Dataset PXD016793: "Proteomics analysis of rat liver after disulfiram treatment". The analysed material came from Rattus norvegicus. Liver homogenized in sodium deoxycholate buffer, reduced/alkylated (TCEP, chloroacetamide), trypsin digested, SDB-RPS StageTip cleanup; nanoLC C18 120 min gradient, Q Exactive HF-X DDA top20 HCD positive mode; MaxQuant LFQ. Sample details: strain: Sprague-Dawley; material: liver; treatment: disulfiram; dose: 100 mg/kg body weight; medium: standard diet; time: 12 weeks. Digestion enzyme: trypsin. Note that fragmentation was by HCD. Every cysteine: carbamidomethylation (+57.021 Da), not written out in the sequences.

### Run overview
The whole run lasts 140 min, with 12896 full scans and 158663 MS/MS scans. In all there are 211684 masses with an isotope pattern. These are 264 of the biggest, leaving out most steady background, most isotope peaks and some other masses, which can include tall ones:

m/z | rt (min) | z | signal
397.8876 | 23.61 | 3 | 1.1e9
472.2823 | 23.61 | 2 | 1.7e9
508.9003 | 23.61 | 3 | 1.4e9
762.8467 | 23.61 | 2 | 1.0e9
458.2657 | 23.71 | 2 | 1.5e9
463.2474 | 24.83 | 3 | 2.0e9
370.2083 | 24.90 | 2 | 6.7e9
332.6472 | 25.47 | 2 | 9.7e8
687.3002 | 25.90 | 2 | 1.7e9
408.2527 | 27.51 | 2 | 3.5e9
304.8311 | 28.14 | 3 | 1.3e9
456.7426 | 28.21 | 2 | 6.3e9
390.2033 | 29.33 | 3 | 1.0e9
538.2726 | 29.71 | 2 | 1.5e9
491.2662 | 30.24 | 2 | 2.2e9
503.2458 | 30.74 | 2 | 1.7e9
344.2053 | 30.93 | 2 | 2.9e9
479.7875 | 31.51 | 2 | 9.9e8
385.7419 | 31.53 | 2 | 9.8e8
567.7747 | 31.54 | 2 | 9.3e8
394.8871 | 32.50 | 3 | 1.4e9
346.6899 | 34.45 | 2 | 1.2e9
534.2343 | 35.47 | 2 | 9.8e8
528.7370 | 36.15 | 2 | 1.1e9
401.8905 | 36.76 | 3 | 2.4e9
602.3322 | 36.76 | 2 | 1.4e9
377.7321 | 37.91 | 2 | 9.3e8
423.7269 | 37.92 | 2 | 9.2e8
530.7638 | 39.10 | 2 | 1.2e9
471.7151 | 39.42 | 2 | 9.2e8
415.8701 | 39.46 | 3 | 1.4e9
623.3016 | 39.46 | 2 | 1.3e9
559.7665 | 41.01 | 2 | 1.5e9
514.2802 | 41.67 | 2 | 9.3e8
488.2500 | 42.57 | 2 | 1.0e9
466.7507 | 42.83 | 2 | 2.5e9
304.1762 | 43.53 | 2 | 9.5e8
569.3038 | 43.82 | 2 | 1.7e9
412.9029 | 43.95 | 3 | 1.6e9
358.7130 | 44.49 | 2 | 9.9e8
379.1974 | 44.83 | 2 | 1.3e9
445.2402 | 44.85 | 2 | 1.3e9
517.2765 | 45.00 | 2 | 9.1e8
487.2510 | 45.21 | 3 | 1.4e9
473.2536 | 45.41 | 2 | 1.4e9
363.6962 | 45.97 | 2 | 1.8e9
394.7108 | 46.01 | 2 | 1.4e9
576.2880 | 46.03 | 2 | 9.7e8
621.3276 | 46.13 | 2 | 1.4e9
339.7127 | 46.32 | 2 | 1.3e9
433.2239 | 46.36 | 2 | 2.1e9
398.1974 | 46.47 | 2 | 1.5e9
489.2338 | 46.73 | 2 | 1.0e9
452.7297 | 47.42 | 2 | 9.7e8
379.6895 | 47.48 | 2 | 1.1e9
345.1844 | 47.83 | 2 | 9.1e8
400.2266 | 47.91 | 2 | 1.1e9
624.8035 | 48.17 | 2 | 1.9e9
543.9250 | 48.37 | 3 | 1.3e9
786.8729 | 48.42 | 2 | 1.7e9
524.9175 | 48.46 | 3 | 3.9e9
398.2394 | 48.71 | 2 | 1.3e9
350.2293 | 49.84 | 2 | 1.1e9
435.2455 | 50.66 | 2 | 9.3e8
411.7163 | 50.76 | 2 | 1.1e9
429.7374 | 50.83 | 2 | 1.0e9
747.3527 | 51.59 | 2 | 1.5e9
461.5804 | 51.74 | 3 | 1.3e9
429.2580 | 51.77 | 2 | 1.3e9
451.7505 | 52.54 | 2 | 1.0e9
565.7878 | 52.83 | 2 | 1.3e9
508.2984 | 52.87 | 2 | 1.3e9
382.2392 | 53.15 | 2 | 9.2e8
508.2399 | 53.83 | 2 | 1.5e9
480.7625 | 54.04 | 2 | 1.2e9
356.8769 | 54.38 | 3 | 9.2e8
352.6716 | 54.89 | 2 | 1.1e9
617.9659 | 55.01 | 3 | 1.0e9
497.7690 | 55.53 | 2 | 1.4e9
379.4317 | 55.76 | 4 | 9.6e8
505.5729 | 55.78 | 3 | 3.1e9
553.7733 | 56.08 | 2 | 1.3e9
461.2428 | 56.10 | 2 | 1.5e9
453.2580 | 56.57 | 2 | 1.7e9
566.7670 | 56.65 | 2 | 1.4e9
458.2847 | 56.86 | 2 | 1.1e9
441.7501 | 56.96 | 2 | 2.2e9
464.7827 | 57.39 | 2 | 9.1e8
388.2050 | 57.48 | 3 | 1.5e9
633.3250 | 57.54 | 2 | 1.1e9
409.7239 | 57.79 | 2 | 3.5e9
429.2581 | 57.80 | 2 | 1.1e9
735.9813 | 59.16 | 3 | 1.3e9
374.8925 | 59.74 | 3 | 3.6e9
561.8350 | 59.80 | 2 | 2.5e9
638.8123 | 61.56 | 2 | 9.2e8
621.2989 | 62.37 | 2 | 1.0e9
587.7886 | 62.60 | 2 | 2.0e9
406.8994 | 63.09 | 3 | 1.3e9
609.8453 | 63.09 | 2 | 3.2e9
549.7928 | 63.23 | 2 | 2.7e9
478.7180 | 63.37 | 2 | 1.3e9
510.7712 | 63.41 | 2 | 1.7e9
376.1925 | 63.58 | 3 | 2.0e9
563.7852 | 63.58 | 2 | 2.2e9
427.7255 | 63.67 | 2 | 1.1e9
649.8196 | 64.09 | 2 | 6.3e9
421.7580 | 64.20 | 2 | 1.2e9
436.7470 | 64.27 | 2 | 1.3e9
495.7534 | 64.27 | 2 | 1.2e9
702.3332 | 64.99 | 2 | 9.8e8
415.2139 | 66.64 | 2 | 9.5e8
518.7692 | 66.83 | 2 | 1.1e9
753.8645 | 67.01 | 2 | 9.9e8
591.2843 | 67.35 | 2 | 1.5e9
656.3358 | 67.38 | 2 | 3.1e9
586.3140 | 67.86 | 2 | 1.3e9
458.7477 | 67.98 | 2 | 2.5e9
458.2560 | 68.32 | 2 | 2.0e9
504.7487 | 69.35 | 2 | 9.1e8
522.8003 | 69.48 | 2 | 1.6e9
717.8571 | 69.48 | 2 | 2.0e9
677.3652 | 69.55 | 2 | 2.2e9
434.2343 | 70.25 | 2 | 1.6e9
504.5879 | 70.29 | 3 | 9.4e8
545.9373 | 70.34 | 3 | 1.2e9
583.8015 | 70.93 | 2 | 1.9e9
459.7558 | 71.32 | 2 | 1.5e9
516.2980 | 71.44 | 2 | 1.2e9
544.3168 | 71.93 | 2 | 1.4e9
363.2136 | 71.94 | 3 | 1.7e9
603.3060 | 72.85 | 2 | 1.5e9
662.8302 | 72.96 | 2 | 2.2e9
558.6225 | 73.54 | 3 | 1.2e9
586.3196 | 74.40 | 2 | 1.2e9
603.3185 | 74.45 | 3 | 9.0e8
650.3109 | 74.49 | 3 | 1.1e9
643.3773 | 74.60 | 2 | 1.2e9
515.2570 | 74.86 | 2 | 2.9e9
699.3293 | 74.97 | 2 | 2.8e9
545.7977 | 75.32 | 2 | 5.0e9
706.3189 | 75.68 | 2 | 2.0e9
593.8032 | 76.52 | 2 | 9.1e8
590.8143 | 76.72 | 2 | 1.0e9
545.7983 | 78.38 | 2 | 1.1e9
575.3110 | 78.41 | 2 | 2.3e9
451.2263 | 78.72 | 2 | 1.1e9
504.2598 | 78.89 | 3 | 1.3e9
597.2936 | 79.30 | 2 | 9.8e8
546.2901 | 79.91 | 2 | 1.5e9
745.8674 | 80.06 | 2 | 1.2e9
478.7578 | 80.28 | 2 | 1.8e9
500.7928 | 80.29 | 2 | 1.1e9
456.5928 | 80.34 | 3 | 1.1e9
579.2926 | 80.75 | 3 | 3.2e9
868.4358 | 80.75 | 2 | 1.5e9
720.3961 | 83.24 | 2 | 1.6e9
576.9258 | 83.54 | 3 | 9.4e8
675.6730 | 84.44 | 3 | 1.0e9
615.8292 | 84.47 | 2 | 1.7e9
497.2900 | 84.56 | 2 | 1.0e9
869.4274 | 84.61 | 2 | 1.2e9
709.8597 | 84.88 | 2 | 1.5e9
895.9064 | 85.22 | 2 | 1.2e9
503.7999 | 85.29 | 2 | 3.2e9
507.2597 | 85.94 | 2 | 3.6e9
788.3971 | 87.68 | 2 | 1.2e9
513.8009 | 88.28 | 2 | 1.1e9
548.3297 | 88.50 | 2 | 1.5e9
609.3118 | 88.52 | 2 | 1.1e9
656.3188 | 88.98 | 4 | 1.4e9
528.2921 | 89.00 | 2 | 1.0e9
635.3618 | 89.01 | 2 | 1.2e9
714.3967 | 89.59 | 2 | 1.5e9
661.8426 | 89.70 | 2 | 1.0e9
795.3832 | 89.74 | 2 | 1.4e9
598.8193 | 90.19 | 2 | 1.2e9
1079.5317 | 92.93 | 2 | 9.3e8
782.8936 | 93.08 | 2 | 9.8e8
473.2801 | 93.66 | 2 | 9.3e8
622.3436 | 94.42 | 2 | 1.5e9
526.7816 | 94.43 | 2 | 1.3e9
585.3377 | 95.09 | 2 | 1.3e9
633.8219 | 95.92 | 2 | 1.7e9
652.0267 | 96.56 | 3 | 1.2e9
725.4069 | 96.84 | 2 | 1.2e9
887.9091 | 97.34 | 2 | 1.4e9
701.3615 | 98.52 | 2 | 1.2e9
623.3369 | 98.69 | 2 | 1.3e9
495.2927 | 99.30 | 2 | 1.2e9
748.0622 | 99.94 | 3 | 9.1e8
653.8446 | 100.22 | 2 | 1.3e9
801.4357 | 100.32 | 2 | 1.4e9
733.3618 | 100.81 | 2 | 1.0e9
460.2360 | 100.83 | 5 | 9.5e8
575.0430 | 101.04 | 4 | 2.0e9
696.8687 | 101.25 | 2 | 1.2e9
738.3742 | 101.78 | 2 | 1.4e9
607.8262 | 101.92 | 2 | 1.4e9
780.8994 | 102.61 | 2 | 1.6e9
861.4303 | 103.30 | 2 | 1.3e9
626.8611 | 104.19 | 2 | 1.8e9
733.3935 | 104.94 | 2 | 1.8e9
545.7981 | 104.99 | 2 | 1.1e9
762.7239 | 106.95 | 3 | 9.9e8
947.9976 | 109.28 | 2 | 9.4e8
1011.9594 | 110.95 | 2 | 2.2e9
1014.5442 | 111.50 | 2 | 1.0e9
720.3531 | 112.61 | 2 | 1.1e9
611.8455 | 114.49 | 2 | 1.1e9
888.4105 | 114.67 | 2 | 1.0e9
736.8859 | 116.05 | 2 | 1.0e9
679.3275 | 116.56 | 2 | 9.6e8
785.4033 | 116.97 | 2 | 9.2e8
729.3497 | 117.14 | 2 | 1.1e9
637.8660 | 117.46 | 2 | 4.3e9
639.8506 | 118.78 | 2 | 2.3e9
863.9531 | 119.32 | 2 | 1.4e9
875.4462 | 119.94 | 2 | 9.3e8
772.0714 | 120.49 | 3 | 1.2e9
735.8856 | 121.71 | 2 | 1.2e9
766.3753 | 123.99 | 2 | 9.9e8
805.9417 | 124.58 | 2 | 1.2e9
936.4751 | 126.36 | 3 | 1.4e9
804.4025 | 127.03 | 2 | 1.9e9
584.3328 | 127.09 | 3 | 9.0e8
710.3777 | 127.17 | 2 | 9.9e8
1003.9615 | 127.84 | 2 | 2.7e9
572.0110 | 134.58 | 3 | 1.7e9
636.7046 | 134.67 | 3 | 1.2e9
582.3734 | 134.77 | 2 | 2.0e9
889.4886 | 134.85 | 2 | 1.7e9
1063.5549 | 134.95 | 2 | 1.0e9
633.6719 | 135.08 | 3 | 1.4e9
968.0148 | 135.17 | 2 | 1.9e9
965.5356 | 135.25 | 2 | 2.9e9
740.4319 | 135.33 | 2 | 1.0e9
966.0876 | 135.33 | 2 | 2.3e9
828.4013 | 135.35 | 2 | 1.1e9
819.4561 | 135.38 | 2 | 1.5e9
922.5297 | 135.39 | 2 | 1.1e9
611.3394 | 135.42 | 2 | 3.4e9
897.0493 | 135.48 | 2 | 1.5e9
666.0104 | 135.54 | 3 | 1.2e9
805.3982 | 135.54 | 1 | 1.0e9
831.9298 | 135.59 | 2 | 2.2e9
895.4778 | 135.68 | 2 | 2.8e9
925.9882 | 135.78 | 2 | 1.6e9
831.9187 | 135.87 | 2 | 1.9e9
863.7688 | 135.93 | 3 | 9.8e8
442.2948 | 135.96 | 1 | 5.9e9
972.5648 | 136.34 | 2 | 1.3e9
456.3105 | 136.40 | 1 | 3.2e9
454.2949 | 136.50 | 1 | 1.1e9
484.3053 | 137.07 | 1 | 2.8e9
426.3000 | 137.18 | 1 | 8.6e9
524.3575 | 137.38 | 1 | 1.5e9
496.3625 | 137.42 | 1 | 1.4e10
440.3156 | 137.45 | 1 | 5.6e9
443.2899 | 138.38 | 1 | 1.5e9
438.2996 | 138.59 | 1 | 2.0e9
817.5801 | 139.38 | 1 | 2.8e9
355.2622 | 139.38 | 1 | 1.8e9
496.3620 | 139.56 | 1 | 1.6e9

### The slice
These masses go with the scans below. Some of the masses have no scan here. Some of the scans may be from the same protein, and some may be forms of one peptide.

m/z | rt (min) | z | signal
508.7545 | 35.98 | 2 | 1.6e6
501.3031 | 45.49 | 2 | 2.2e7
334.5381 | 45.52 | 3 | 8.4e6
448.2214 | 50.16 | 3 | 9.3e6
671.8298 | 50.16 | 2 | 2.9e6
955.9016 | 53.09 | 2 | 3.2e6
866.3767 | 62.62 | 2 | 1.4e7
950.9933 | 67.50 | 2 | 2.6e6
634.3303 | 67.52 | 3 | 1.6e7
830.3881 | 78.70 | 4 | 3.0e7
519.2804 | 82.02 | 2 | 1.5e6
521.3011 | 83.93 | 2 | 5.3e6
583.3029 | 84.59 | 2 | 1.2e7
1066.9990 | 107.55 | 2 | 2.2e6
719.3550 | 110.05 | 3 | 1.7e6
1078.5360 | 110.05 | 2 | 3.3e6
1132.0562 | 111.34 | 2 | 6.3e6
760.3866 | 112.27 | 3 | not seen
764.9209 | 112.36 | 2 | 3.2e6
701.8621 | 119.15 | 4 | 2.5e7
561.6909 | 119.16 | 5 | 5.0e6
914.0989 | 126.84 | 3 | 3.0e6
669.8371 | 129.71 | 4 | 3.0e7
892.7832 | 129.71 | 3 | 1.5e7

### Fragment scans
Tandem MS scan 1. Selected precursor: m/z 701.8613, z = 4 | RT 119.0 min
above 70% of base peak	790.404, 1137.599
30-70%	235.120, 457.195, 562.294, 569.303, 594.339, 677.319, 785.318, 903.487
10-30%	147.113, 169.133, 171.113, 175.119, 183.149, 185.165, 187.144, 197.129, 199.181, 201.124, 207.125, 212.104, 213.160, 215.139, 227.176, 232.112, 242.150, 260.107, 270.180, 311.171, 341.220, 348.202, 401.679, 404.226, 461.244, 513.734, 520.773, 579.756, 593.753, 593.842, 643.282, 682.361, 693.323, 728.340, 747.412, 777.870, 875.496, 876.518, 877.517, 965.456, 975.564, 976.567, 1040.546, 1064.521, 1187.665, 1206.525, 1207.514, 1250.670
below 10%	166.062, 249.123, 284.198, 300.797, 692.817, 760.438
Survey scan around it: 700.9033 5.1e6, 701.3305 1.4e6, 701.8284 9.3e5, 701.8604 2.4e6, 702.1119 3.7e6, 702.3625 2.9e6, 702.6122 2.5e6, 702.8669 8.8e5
Assignments: 175.119 [y1+], 404.226 [y4+], 461.244 [y5+], 562.294 [y6+], 677.319 [y7+], 790.404 [y8+], 903.487 [y9+], 1040.546 [y10+], 520.773 [y10++], 1137.599 [y11+], 569.303 [y11++], 1250.670 [y12+], 760.438 [y15++], 785.318 [b6+], 457.195 [b7++], 513.734 [b8++], 593.753 [b9++], 643.282 [b10++], 692.817 [b11++], 728.340 [b12++], 777.870 [b13++], 171.113 [int VA], 185.165 [int VL-CO], 199.181 [int IL-CO], 207.125 [int PH-CO], 213.160 [int VL], 227.176 [int IL], 232.112 [int CV-CO], 235.120 [int PH], 242.150 [int QL], 260.107 [int CV], 270.180 [int VVA], 284.198 [int AVL], 348.202 [int LPH], 693.323 [b11++ iso1]
Putative peptide: KTCEEHQLCVVAVLPHILDTGATGR (confidence 0.99)
Source protein: Protein disulfide-isomerase A6 (Pdia6, Q63081)

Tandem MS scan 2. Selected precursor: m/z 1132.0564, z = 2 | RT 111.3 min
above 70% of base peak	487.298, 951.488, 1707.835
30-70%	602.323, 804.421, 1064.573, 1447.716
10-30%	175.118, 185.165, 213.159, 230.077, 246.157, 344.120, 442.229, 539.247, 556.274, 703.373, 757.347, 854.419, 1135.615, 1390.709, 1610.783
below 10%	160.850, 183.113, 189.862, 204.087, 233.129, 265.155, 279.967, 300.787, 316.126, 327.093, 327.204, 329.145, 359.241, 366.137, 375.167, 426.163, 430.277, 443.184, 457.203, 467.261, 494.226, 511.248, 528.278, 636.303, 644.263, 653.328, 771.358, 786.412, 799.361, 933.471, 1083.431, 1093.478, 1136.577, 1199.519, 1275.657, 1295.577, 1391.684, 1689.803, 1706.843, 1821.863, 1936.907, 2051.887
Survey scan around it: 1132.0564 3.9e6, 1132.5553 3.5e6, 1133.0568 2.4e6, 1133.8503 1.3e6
Assignments: nothing assigned
Putative peptide: unidentified

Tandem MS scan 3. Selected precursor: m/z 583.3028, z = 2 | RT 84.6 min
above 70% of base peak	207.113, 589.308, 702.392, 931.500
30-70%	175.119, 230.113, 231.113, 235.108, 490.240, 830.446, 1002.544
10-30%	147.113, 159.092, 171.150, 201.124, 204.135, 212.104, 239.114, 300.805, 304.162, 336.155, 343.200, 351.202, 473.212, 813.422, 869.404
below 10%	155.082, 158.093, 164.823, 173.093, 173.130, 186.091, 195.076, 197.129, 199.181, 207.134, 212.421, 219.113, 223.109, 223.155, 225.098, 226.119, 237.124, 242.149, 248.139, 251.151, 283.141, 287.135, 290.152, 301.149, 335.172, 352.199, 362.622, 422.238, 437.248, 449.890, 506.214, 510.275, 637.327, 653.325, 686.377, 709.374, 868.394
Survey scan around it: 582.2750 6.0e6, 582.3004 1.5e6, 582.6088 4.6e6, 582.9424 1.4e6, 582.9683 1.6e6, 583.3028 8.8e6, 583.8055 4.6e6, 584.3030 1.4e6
Assignments: 175.119 [y1+], 304.162 [y2+], 490.240 [y3+], 589.308 [y4+], 702.392 [y5+], 830.446 [y6+], 931.500 [y7+], 1002.544 [y8+], 235.108 [b2+], 336.155 [b3+], 158.093 [y1-NH3+], 287.135 [y2-NH3+], 473.212 [y3-NH3+], 813.422 [y6-NH3+], 207.113 [a2+], 155.082 [int AT-H2O], 173.093 [int AT], 212.104 [int TQ-H2O], 230.113 [int TQ], 242.149 [int QL], 283.141 [int ATQ-H2O], 301.149 [int ATQ], 343.200 [int TQL], 159.092 [immonium W]
Putative peptide: YATQLVWER (confidence 0.99)
Source protein: Serine racemase (Srr, Q76EQ0)
Further peaks fit a co-eluting peptide: QFSYTHICAGASAFGK (3+, m/z 582.28): 147.113 [y1+], 204.135 [y2+], 351.202 [y3+], 422.238 [y4+], 637.327 [y7+], 868.394 [y9+]

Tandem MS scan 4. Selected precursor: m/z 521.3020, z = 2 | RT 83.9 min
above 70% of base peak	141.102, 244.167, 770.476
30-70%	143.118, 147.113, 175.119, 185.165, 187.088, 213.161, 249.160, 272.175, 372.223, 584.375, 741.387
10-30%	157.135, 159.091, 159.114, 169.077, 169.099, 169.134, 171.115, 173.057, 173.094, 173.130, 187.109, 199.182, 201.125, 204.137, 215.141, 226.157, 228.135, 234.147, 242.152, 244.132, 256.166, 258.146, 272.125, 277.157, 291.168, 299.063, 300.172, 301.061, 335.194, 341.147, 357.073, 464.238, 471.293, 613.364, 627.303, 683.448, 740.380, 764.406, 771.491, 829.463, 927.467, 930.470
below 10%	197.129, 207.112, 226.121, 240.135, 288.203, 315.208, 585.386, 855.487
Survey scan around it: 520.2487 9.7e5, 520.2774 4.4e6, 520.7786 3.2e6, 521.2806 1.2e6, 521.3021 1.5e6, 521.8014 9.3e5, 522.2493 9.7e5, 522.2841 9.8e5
Assignments: 147.113 [y1+], 244.167 [y2+], 315.208 [y3+], 372.223 [y4+], 471.293 [y5+], 584.375 [y6+], 683.448 [y7+], 770.476 [y8+], 173.057 [b2+], 272.125 [b3+], 226.157 [y2-H2O+], 341.147 [b4-H2O+], 244.132 [a3+], 226.121 [int GAP], 228.135 [int VGA]
Putative peptide: DGVSVLVGAPK (confidence 0.99)
Source protein: Integrin subunit alpha 5 (Itga5, A0A8I6A7G7)
Further peaks fit a co-eluting peptide: LWIYETSK (2+, m/z 520.28): 234.147 [y2+], 300.172 [b2+], 335.194 [y3+], 464.238 [y4+], 627.303 [y5+], 740.380 [y6+]

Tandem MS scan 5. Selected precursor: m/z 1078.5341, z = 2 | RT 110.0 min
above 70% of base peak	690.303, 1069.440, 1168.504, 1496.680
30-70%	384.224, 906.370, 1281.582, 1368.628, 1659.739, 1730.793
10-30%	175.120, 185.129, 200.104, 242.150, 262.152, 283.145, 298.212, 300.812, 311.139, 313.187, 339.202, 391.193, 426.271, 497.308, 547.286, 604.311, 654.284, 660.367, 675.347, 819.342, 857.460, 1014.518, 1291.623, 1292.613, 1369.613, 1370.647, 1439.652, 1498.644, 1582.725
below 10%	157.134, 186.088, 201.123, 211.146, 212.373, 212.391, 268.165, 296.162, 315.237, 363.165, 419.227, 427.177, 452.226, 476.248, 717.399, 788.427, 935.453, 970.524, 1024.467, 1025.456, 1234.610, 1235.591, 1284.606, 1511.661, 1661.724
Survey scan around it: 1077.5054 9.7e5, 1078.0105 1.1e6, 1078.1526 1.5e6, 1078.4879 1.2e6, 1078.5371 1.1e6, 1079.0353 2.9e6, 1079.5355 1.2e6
Assignments: 175.120 [y1+], 262.152 [y2+], 391.193 [y3+], 690.303 [y6+], 819.342 [y7+], 906.370 [y8+], 1069.440 [y9+], 1168.504 [y10+], 1281.582 [y11+], 1368.628 [y12+], 1439.652 [y13+], 1496.680 [y14+], 1659.739 [y15+], 1730.793 [y16+], 185.129 [b2+], 298.212 [b3+], 426.271 [b4+], 497.308 [b5+], 660.367 [b6+], 717.399 [b7+], 788.427 [b8+], 857.460 [b9-H2O+], 970.524 [b10-H2O+], 157.134 [a2+], 200.104 [int QA], 201.123 [int SI], 242.150 [int IQ], 313.187 [int AIQ], 363.165 [int QAY], 384.224 [int AIQA], 476.248 [int IQAY]
Putative peptide: LAIQAYGASIVYSEPSDESR (confidence 0.99)
Source protein: Serine racemase (Srr, Q76EQ0)

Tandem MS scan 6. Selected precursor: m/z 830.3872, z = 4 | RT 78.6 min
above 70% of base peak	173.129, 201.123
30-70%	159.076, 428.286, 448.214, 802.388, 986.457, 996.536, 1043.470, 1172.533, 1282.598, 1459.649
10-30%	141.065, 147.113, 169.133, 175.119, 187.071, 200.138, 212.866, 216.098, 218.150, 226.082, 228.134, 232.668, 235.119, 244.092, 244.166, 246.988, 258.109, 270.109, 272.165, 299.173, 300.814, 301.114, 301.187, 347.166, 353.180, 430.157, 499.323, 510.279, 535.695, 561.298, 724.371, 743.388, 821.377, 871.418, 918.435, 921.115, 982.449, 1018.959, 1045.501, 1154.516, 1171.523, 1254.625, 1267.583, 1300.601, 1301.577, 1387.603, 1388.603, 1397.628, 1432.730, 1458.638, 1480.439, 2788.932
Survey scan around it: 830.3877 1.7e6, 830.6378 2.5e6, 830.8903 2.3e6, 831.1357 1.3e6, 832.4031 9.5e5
Assignments: 147.113 [y1+], 218.150 [y2+], 428.286 [y4+], 499.323 [y5+], 743.388 [y7+], 996.536 [y10+], 1300.601 [y12+], 1018.959 [y20++], 187.071 [b2+], 301.114 [b3+], 430.157 [b4+], 986.457 [b9+], 1282.598 [b12+], 200.138 [y2-H2O+], 201.123 [y2-NH3+], 159.076 [a2+], 216.098 [int SAG], 258.109 [int AGE], 353.180 [int PPSA]
Putative peptide: GENEETLGRPAQPPSAGETPHS[+79.9663]PGVEDAPIAK (confidence 0.65); GENEETLGRPAQPPSAGET[+79.9663]PHSPGVEDAPIAK (confidence 0.10); GENEETLGRPAQPPS[+79.9663]AGETPHSPGVEDAPIAK (confidence 0.05)
Source protein: LIM domain and actin-binding protein 1 (Lima1, F1LR10)

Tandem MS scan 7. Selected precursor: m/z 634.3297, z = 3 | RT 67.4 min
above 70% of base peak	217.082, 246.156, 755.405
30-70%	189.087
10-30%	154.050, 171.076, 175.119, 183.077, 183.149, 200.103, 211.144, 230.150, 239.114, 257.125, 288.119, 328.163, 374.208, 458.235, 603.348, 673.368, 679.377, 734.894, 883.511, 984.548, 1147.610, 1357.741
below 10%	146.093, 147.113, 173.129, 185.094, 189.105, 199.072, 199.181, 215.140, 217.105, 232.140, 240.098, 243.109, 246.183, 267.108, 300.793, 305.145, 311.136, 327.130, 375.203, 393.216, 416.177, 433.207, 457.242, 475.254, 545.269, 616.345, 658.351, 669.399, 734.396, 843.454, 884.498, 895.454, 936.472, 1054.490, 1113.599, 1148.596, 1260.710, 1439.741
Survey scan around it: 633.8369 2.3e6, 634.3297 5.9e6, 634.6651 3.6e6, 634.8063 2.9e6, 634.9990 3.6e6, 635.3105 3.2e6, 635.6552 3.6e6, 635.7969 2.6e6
Assignments: 175.119 [y1+], 246.156 [y2+], 458.235 [y4+], 545.269 [y5+], 658.351 [y6+], 755.405 [y7+], 984.548 [y9+], 1147.610 [y10+], 1357.741 [y12+], 679.377 [y12++], 217.082 [b2+], 288.119 [b3+], 416.177 [b4+], 734.396 [y13-H2O++], 734.894 [y13-NH3++], 199.072 [b2-H2O+], 189.087 [a2+], 183.149 [int PI-CO], 185.094 [int SP], 200.103 [int AQ], 211.144 [int PI], 230.150 [int TK], 257.125 [int QQ], 328.163 [int AQQ], 374.208 [int PIY], 375.203 [int YTK-H2O], 393.216 [int YTK], 475.254 [int PIYT], 603.348 [int PIYTK]
Putative peptide: SEAQQPIYTKPLSPDAR (confidence 0.99)
Source protein: LIM domain and actin-binding protein 1 (Lima1, F1LR10)

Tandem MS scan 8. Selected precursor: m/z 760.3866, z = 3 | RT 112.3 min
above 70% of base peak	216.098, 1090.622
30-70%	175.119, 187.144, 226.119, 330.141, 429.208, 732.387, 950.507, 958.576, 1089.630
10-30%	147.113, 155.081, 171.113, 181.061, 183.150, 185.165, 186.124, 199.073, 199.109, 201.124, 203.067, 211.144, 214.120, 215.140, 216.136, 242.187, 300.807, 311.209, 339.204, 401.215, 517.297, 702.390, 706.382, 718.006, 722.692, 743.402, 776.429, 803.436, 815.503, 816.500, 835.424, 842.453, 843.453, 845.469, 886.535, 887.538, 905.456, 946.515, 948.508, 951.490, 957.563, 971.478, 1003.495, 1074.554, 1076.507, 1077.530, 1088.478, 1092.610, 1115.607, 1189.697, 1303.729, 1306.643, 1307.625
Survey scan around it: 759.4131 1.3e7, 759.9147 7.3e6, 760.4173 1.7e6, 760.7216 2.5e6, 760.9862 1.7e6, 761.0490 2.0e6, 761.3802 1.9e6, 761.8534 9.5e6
Assignments: nothing assigned
Putative peptide: not identified

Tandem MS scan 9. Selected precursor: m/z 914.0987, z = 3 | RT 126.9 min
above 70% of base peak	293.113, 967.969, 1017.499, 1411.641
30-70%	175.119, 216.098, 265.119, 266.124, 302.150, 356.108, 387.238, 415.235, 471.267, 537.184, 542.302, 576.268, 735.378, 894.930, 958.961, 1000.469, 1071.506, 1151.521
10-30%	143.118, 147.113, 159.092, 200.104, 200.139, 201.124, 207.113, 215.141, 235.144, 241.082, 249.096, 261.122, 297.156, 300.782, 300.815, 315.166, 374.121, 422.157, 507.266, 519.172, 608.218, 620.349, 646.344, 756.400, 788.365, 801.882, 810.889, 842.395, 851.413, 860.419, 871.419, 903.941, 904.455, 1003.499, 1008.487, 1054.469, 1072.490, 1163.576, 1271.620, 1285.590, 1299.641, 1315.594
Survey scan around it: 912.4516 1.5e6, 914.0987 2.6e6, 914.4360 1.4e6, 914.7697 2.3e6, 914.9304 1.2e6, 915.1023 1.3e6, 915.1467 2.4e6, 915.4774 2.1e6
Assignments: 175.119 [y1+], 471.267 [y4+], 542.302 [y5+], 756.400 [y7+], 871.419 [y8+], 1000.469 [y9+], 1071.506 [y10+], 1271.620 [y12+], 1151.521 [b10-H2O+], 207.113 [a2+]
Putative peptide: SFELESESFIGNGASIAEDDVAPAQR with an M+1 precursor (confidence 0.85)
Source protein: LIM domain and actin-binding protein 1 (Lima1, F1LR10)

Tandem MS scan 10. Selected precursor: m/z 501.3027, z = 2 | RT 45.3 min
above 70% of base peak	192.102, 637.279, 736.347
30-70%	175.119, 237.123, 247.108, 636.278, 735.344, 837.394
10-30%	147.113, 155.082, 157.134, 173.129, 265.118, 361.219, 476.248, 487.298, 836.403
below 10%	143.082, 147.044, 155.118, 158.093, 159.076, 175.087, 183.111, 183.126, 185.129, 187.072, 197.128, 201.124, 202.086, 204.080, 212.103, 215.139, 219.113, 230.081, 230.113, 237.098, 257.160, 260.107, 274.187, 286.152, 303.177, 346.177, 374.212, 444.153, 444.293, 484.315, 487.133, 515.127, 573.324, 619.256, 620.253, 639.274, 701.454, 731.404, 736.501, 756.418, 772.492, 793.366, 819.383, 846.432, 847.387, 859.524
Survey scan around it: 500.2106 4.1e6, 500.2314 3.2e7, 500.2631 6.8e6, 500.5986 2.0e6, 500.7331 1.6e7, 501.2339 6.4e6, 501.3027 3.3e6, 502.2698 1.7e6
Assignments: 147.113 [y1+], 701.454 [y6+], 772.492 [y7+], 859.524 [y8+], 143.082 [b2+], 230.113 [b3+], 756.418 [b8+], 212.103 [b3-H2O+]
Putative peptide: AASALKDVVK (confidence 0.90)
Source protein: Protein disulfide-isomerase A6 (Pdia6, Q63081)

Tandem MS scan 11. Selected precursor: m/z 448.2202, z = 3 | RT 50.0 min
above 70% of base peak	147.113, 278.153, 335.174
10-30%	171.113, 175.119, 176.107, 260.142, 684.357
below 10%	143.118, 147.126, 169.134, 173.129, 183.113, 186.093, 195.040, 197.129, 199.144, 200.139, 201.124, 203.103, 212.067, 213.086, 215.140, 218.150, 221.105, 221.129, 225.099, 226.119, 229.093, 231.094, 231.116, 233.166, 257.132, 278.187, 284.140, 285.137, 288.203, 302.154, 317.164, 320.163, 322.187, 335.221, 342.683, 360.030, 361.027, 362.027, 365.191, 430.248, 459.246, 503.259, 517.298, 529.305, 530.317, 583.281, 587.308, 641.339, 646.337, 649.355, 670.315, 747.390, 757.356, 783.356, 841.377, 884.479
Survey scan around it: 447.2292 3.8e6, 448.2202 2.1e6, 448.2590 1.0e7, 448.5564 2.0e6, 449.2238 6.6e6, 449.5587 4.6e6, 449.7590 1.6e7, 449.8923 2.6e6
Assignments: 175.119 [y1+], 322.187 [y2+], 459.246 [y3+], 587.308 [y4+], 684.357 [y5+], 342.683 [y5++], 884.479 [y7+], 229.093 [b2+], 212.067 [b2-NH3+]
Putative peptide: NNTESLPQHFR (confidence 0.90)
Source protein: LIM domain and actin-binding protein 1 (Lima1, F1LR10)

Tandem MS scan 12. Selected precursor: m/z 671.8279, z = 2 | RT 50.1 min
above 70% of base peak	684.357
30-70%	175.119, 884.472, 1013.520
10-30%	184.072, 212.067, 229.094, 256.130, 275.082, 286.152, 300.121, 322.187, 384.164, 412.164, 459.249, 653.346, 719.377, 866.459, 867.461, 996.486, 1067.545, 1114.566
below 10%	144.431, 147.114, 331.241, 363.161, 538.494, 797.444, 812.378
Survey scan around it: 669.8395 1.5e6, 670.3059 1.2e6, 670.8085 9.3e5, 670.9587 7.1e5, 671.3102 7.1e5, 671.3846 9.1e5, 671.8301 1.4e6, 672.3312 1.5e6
Same neutral mass as scan 11, in a different charge state and at about the same time. Recurring here: that scan's b2+, y1+, y2+, y3+, y5+ and y7+.
Assignments: 175.119 [y1+], 322.187 [y2+], 459.249 [y3+], 684.357 [y5+], 797.444 [y6+], 884.472 [y7+], 1013.520 [y8+], 1114.566 [y9+], 229.094 [b2+], 866.459 [y7-H2O+], 867.461 [y7-NH3+], 996.486 [y8-NH3+], 212.067 [b2-NH3+]
Putative peptide: NNTESLPQHFR (confidence 0.99)
Source protein: LIM domain and actin-binding protein 1 (Lima1, F1LR10)

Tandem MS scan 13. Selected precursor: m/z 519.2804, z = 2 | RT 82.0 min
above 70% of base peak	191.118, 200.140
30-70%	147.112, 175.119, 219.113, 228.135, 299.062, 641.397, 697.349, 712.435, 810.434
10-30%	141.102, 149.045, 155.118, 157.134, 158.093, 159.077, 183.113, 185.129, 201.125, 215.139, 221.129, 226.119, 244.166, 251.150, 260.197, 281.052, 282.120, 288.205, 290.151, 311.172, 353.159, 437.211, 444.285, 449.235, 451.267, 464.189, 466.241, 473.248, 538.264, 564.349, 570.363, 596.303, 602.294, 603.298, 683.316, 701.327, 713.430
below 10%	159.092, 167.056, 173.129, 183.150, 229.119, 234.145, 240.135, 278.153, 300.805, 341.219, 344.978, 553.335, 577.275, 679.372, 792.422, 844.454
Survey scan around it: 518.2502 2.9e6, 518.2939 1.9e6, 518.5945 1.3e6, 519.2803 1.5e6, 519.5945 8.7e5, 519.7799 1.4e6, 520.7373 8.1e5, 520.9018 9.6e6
Assignments: nothing assigned
Putative peptide: unknown

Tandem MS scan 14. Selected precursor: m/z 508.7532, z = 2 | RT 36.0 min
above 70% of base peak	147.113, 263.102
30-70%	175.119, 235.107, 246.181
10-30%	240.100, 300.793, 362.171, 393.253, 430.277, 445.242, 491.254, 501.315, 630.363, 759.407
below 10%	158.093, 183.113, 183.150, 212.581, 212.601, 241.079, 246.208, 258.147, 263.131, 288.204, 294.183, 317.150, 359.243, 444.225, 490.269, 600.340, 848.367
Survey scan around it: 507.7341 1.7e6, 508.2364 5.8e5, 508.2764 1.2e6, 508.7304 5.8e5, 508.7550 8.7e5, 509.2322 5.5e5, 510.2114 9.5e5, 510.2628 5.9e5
Assignments: 175.119 [y1+], 288.204 [y2+], 359.243 [y3+], 430.277 [y4+], 501.315 [y5+], 630.363 [y6+], 759.407 [y7+], 444.225 [y8++], 158.093 [y1-NH3+], 240.100 [b2-H2O+], 241.079 [b2-NH3+]
Putative peptide: EQEEAAALR (confidence 0.99)
Source protein: Exocyst complex component 8 (Exoc8, O54924)

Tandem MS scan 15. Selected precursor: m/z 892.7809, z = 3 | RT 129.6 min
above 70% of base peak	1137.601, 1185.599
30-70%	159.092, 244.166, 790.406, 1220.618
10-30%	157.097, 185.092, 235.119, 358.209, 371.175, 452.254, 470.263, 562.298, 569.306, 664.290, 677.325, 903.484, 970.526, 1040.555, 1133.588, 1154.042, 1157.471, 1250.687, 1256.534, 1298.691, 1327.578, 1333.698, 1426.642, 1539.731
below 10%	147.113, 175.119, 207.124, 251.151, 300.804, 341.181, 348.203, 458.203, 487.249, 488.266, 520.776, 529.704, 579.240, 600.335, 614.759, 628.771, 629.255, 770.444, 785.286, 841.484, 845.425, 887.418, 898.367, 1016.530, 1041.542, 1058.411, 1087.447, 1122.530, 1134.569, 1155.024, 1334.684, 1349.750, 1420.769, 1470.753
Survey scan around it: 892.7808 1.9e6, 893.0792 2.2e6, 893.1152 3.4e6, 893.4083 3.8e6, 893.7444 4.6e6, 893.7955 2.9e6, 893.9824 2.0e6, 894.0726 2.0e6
Compared with scan 1, this peptide measures about 128.10 Da lighter. Shared peaks include that scan's y7+, y8+, y9+, y10+, y10++, y11+, y11++ and y12+. Moved by the same mass, divided by the ion's charge: scan 1's b9++ to 529.704 (b8++ here), b10++ to 579.240 (b9++ here), b11++ to 628.771 (b10++ here), b12++ to 664.290 (b11++ here).
Assignments: 175.119 [y1+], 562.298 [y6+], 677.325 [y7+], 790.406 [y8+], 903.484 [y9+], 452.254 [y9++], 1040.555 [y10+], 520.776 [y10++], 1137.601 [y11+], 569.306 [y11++], 1250.687 [y12+], 1349.750 [y13+], 1420.769 [y14+], 785.286 [b6+], 898.367 [b7+], 1058.411 [b8+], 529.704 [b8++], 1157.471 [b9+], 579.240 [b9++], 1256.534 [b10+], 628.771 [b10++], 1327.578 [b11+], 664.290 [b11++], 1426.642 [b12+], 1539.731 [b13+], 887.418 [b15++], 207.124 [int PH-CO], 235.119 [int PH], 251.151 [int HI], 348.203 [int LPH]
Putative peptide: TCEEHQLCVVAVLPHILDTGATGR (confidence 0.99)
Source protein: Protein disulfide-isomerase A6 (Pdia6, Q63081)

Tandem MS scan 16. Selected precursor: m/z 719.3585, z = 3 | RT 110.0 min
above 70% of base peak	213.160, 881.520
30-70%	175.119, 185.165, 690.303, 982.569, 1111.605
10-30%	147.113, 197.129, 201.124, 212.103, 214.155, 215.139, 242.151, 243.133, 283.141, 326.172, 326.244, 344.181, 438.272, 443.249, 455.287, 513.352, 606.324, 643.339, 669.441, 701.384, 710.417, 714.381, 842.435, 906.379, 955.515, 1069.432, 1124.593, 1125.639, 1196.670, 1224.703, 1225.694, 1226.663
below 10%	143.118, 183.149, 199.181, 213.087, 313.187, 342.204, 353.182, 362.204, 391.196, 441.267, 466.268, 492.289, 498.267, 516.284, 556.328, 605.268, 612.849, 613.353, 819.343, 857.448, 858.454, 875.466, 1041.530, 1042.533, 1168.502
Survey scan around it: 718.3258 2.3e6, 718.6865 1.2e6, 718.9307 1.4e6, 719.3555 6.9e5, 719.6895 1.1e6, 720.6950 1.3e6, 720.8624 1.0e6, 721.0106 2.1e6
Same neutral mass as scan 5, at another charge and at about the same time. The peaks in common include that scan's y1+, y3+, y6+, y7+, y8+, y9+ and y10+.
Assignments: 175.119 [y1+], 391.196 [y3+], 690.303 [y6+], 819.343 [y7+], 906.379 [y8+], 1069.432 [y9+], 1168.502 [y10+], 875.466 [b9+], 643.339 [b6-NH3+], 857.448 [b9-H2O+], 858.454 [b9-H2O+ iso1]
Putative peptide: LAIQAYGASIVYSEPSDESR (confidence 0.90)
Source protein: Serine racemase (Srr, Q76EQ0)

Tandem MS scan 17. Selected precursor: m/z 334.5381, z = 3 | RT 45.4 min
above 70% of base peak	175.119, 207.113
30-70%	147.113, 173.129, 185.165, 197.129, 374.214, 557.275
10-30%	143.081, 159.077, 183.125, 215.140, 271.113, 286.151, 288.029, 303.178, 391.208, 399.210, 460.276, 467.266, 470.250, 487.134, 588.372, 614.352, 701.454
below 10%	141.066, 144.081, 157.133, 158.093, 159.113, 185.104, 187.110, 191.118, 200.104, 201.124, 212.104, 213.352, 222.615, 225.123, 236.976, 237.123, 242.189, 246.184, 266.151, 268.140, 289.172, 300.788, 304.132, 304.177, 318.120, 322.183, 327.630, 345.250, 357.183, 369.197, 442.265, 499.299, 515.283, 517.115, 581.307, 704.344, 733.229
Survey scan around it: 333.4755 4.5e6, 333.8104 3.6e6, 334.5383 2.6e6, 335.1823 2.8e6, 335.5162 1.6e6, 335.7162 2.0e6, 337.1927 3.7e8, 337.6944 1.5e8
The same neutral mass as scan 10, at another charge and at about the same time. The peaks in common include scan 10's b2+, y1+ and y6+.
Assignments: 147.113 [y1+], 246.184 [y2+], 345.250 [y3+], 173.129 [y3++], 460.276 [y4+], 588.372 [y5+], 701.454 [y6+], 143.081 [b2+], 442.265 [y4-H2O+], 212.104 [b3-H2O+]
Putative peptide: AASALKDVVK (confidence 0.99)
Source protein: Protein disulfide-isomerase A6 (Pdia6, Q63081)

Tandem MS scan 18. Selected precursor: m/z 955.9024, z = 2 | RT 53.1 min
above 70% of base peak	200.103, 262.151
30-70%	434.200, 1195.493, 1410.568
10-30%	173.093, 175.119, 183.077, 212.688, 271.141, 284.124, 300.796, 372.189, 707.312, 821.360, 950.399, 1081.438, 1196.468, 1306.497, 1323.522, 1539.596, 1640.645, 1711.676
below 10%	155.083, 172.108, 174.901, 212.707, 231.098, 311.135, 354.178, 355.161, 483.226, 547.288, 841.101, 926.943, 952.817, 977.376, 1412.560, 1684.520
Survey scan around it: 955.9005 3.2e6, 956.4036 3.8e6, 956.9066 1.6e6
Assignments: 175.119 [y1+], 262.151 [y2+], 434.200 [y4+], 547.288 [y5+], 707.312 [y6+], 821.360 [y7+], 950.399 [y8+], 1081.438 [y9+], 1195.493 [y10+], 1323.522 [y11+], 1410.568 [y12+], 1539.596 [y13+], 1640.645 [y14+], 1711.676 [y15+], 200.103 [b2+], 271.141 [b3+], 372.189 [b4+], 1306.497 [y11-NH3+], 183.077 [b2-NH3+], 354.178 [b4-H2O+], 355.161 [b4-NH3+], 483.226 [b5-H2O+], 172.108 [a2+], 155.083 [int AT-H2O], 173.093 [int AT], 231.098 [int TE]
Putative peptide: AQATESQNMENCLGDSR (confidence 0.99)
Source protein: LIM domain and actin-binding protein 1 (Lima1, F1LR10)

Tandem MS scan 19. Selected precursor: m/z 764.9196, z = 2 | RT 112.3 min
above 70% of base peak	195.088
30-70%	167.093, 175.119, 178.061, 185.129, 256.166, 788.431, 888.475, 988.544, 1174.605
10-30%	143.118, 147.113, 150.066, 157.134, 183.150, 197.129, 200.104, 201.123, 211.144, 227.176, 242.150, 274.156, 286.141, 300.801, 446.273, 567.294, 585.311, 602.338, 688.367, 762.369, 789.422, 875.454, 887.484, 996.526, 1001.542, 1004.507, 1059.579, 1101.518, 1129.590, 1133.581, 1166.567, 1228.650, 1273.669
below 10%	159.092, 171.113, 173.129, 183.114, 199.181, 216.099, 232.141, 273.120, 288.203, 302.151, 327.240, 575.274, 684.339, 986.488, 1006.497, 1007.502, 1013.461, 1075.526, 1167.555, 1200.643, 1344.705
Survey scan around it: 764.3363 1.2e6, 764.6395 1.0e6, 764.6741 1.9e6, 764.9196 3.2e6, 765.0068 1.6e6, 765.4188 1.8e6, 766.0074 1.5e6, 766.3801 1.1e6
Assignments: 175.119 [y1+], 446.273 [y4+], 788.431 [y7+], 887.484 [y8+], 988.544 [y9+], 1059.579 [y10+], 1174.605 [y11+], 1273.669 [y12+], 1344.705 [y13+], 185.129 [b2+], 256.166 [b3+], 157.134 [a2+], 242.150 [int AAV], 286.141 [int AVD]
Putative peptide: LAAVDATVN[+0.9840]QVLASR (confidence 0.65); LAAVDATVNQ[+0.9840]VLASR (confidence 0.30)
Source protein: Protein disulfide-isomerase A6 (Pdia6, Q63081)

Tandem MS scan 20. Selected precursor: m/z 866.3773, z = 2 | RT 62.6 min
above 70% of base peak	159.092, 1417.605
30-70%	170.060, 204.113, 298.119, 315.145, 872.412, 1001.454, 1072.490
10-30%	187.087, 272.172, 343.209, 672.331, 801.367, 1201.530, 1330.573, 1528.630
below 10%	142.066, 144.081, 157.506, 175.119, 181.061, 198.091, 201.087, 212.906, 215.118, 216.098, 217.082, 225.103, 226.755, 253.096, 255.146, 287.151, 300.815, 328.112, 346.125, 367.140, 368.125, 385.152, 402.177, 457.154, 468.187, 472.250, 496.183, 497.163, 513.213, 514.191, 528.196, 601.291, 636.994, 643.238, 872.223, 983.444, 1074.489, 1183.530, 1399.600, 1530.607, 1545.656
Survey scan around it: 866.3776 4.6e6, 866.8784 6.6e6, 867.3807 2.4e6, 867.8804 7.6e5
Assignments: 175.119 [y1+], 272.172 [y2+], 343.209 [y3+], 472.250 [y4+], 601.291 [y5+], 672.331 [y6+], 801.367 [y7+], 872.412 [y8+], 1001.454 [y9+], 1072.490 [y10+], 1201.530 [y11+], 1330.573 [y12+], 1417.605 [y13+], 1545.656 [y14+], 315.145 [b2+], 402.177 [b3+], 255.146 [y2-NH3+], 983.444 [y9-H2O+], 1183.530 [y11-H2O+], 1399.600 [y13-H2O+], 1528.630 [y14-NH3+], 298.119 [b2-NH3+], 385.152 [b3-NH3+], 513.213 [b4-H2O+], 514.191 [b4-NH3+], 643.238 [b5-NH3+], 287.151 [a2+], 201.087 [int EA], 216.098 [int QS], 217.082 [int SE], 328.112 [int SEE-H2O], 346.125 [int SEE], 159.092 [immonium W]
Putative peptide: WQSEEAEAEAEEAPR (confidence 0.99)
Source protein: LIM domain and actin-binding protein 1 (Lima1, F1LR10)

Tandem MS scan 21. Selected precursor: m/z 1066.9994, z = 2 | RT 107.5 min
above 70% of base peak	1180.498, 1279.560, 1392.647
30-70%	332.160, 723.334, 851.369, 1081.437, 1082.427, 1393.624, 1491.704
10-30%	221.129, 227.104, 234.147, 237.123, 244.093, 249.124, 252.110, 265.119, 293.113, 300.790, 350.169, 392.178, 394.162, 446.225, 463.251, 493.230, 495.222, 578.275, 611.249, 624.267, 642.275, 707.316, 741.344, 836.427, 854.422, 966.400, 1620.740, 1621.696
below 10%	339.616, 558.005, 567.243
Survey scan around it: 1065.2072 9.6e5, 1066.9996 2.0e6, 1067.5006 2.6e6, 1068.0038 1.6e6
Assignments: 234.147 [y2+], 463.251 [y4+], 578.275 [y5+], 707.316 [y6+], 851.369 [y8+], 966.400 [y9+], 1081.437 [y10+], 1180.498 [y11+], 1279.560 [y12+], 1392.647 [y13+], 1491.704 [y14+], 1620.740 [y15+], 249.124 [b2+], 350.169 [b3+], 642.275 [b5+], 741.344 [b6+], 854.422 [b7+], 446.225 [y4-NH3+], 332.160 [b3-H2O+], 495.222 [b4-H2O+], 624.267 [b5-H2O+], 723.334 [b6-H2O+], 836.427 [b7-H2O+], 221.129 [a2+], 237.123 [int TY-CO], 244.093 [int DQ], 265.119 [int TY], 293.113 [int YE], 392.178 [int YEV], 394.162 [int TYE], 493.230 [int TYEV]
Putative peptide: TFTYEVIVVDDGSEDQTSK (confidence 0.99)
Source protein: Dolichyl-phosphate beta-glucosyltransferase (Alg5, A6JVD5)

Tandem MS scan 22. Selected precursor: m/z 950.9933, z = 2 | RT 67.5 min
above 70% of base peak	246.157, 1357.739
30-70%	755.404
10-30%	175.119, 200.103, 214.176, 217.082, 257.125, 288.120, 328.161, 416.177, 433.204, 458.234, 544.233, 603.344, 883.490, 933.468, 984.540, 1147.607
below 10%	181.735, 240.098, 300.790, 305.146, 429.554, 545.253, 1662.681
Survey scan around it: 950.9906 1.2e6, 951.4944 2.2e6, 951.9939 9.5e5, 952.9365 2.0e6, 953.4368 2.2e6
Same neutral mass as scan 7, at another charge and at about the same time. Shared peaks include that scan's b4+, y1+, y2+, y4+, y7+, y9+, y10+ and y12+.
Assignments: 175.119 [y1+], 246.157 [y2+], 458.234 [y4+], 755.404 [y7+], 883.490 [y8+], 984.540 [y9+], 1147.607 [y10+], 1357.739 [y12+], 217.082 [b2+], 288.120 [b3+], 416.177 [b4+], 544.233 [b5+], 200.103 [int AQ], 257.125 [int QQ], 328.161 [int AQQ]
Putative peptide: SEAQQPIYTKPLSPDAR (confidence 0.99)
Source protein: LIM domain and actin-binding protein 1 (Lima1, F1LR10)

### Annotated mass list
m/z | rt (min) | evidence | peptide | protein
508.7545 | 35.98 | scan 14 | EQEEAAALR | Exoc8
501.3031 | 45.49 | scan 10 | AASALKDVVK | Pdia6
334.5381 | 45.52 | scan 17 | AASALKDVVK | Pdia6
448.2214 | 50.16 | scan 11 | NNTESLPQHFR | Lima1
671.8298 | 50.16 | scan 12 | NNTESLPQHFR | Lima1
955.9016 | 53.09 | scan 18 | AQATESQNMENCLGDSR | Lima1
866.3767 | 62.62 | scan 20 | WQSEEAEAEAEEAPR | Lima1
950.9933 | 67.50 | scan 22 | SEAQQPIYTKPLSPDAR | Lima1
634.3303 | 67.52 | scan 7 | SEAQQPIYTKPLSPDAR | Lima1
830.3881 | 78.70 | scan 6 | GENEETLGRPAQPPSAGETPHS[+79.9663]PGVEDAPIAK (site uncertain) | Lima1
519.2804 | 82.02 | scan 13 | unlabelled | -
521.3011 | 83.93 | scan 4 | DGVSVLVGAPK | Itga5
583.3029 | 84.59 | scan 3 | YATQLVWER | Srr
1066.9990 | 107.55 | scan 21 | TFTYEVIVVDDGSEDQTSK | Alg5
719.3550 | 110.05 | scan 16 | LAIQAYGASIVYSEPSDESR | Srr
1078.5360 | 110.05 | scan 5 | LAIQAYGASIVYSEPSDESR | Srr
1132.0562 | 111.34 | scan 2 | unlabelled | -
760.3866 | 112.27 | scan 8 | unlabelled | -
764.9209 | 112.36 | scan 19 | LAAVDATVN[+0.9840]QVLASR (site uncertain) | Pdia6
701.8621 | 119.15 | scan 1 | KTCEEHQLCVVAVLPHILDTGATGR | Pdia6
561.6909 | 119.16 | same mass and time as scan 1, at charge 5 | KTCEEHQLCVVAVLPHILDTGATGR | Pdia6
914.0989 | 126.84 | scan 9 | SFELESESFIGNGASIAEDDVAPAQR with an M+1 precursor | Lima1
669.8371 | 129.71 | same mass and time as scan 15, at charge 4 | TCEEHQLCVVAVLPHILDTGATGR | Pdia6
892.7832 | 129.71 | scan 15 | TCEEHQLCVVAVLPHILDTGATGR | Pdia6

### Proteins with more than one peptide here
- Scans 1, 10, 15, 17 and 19: 4 peptides of Protein disulfide-isomerase A6 (Pdia6, Q63081). These scans cover residues 68-77, 217-231 and 289-313 of its 440 residues.
- Scans 3, 5 and 16: 2 peptides of Serine racemase (Srr, Q76EQ0). These scans cover residues 116-135 and 269-277 of its 333 residues.
- Scans 6, 7, 9, 11, 12, 18, 20 and 22: 6 peptides of LIM domain and actin-binding protein 1 (Lima1, F1LR10). These scans cover residues 55-65, 153-169, 348-364, 467-498, 651-665 and 671-696 of its 755 residues.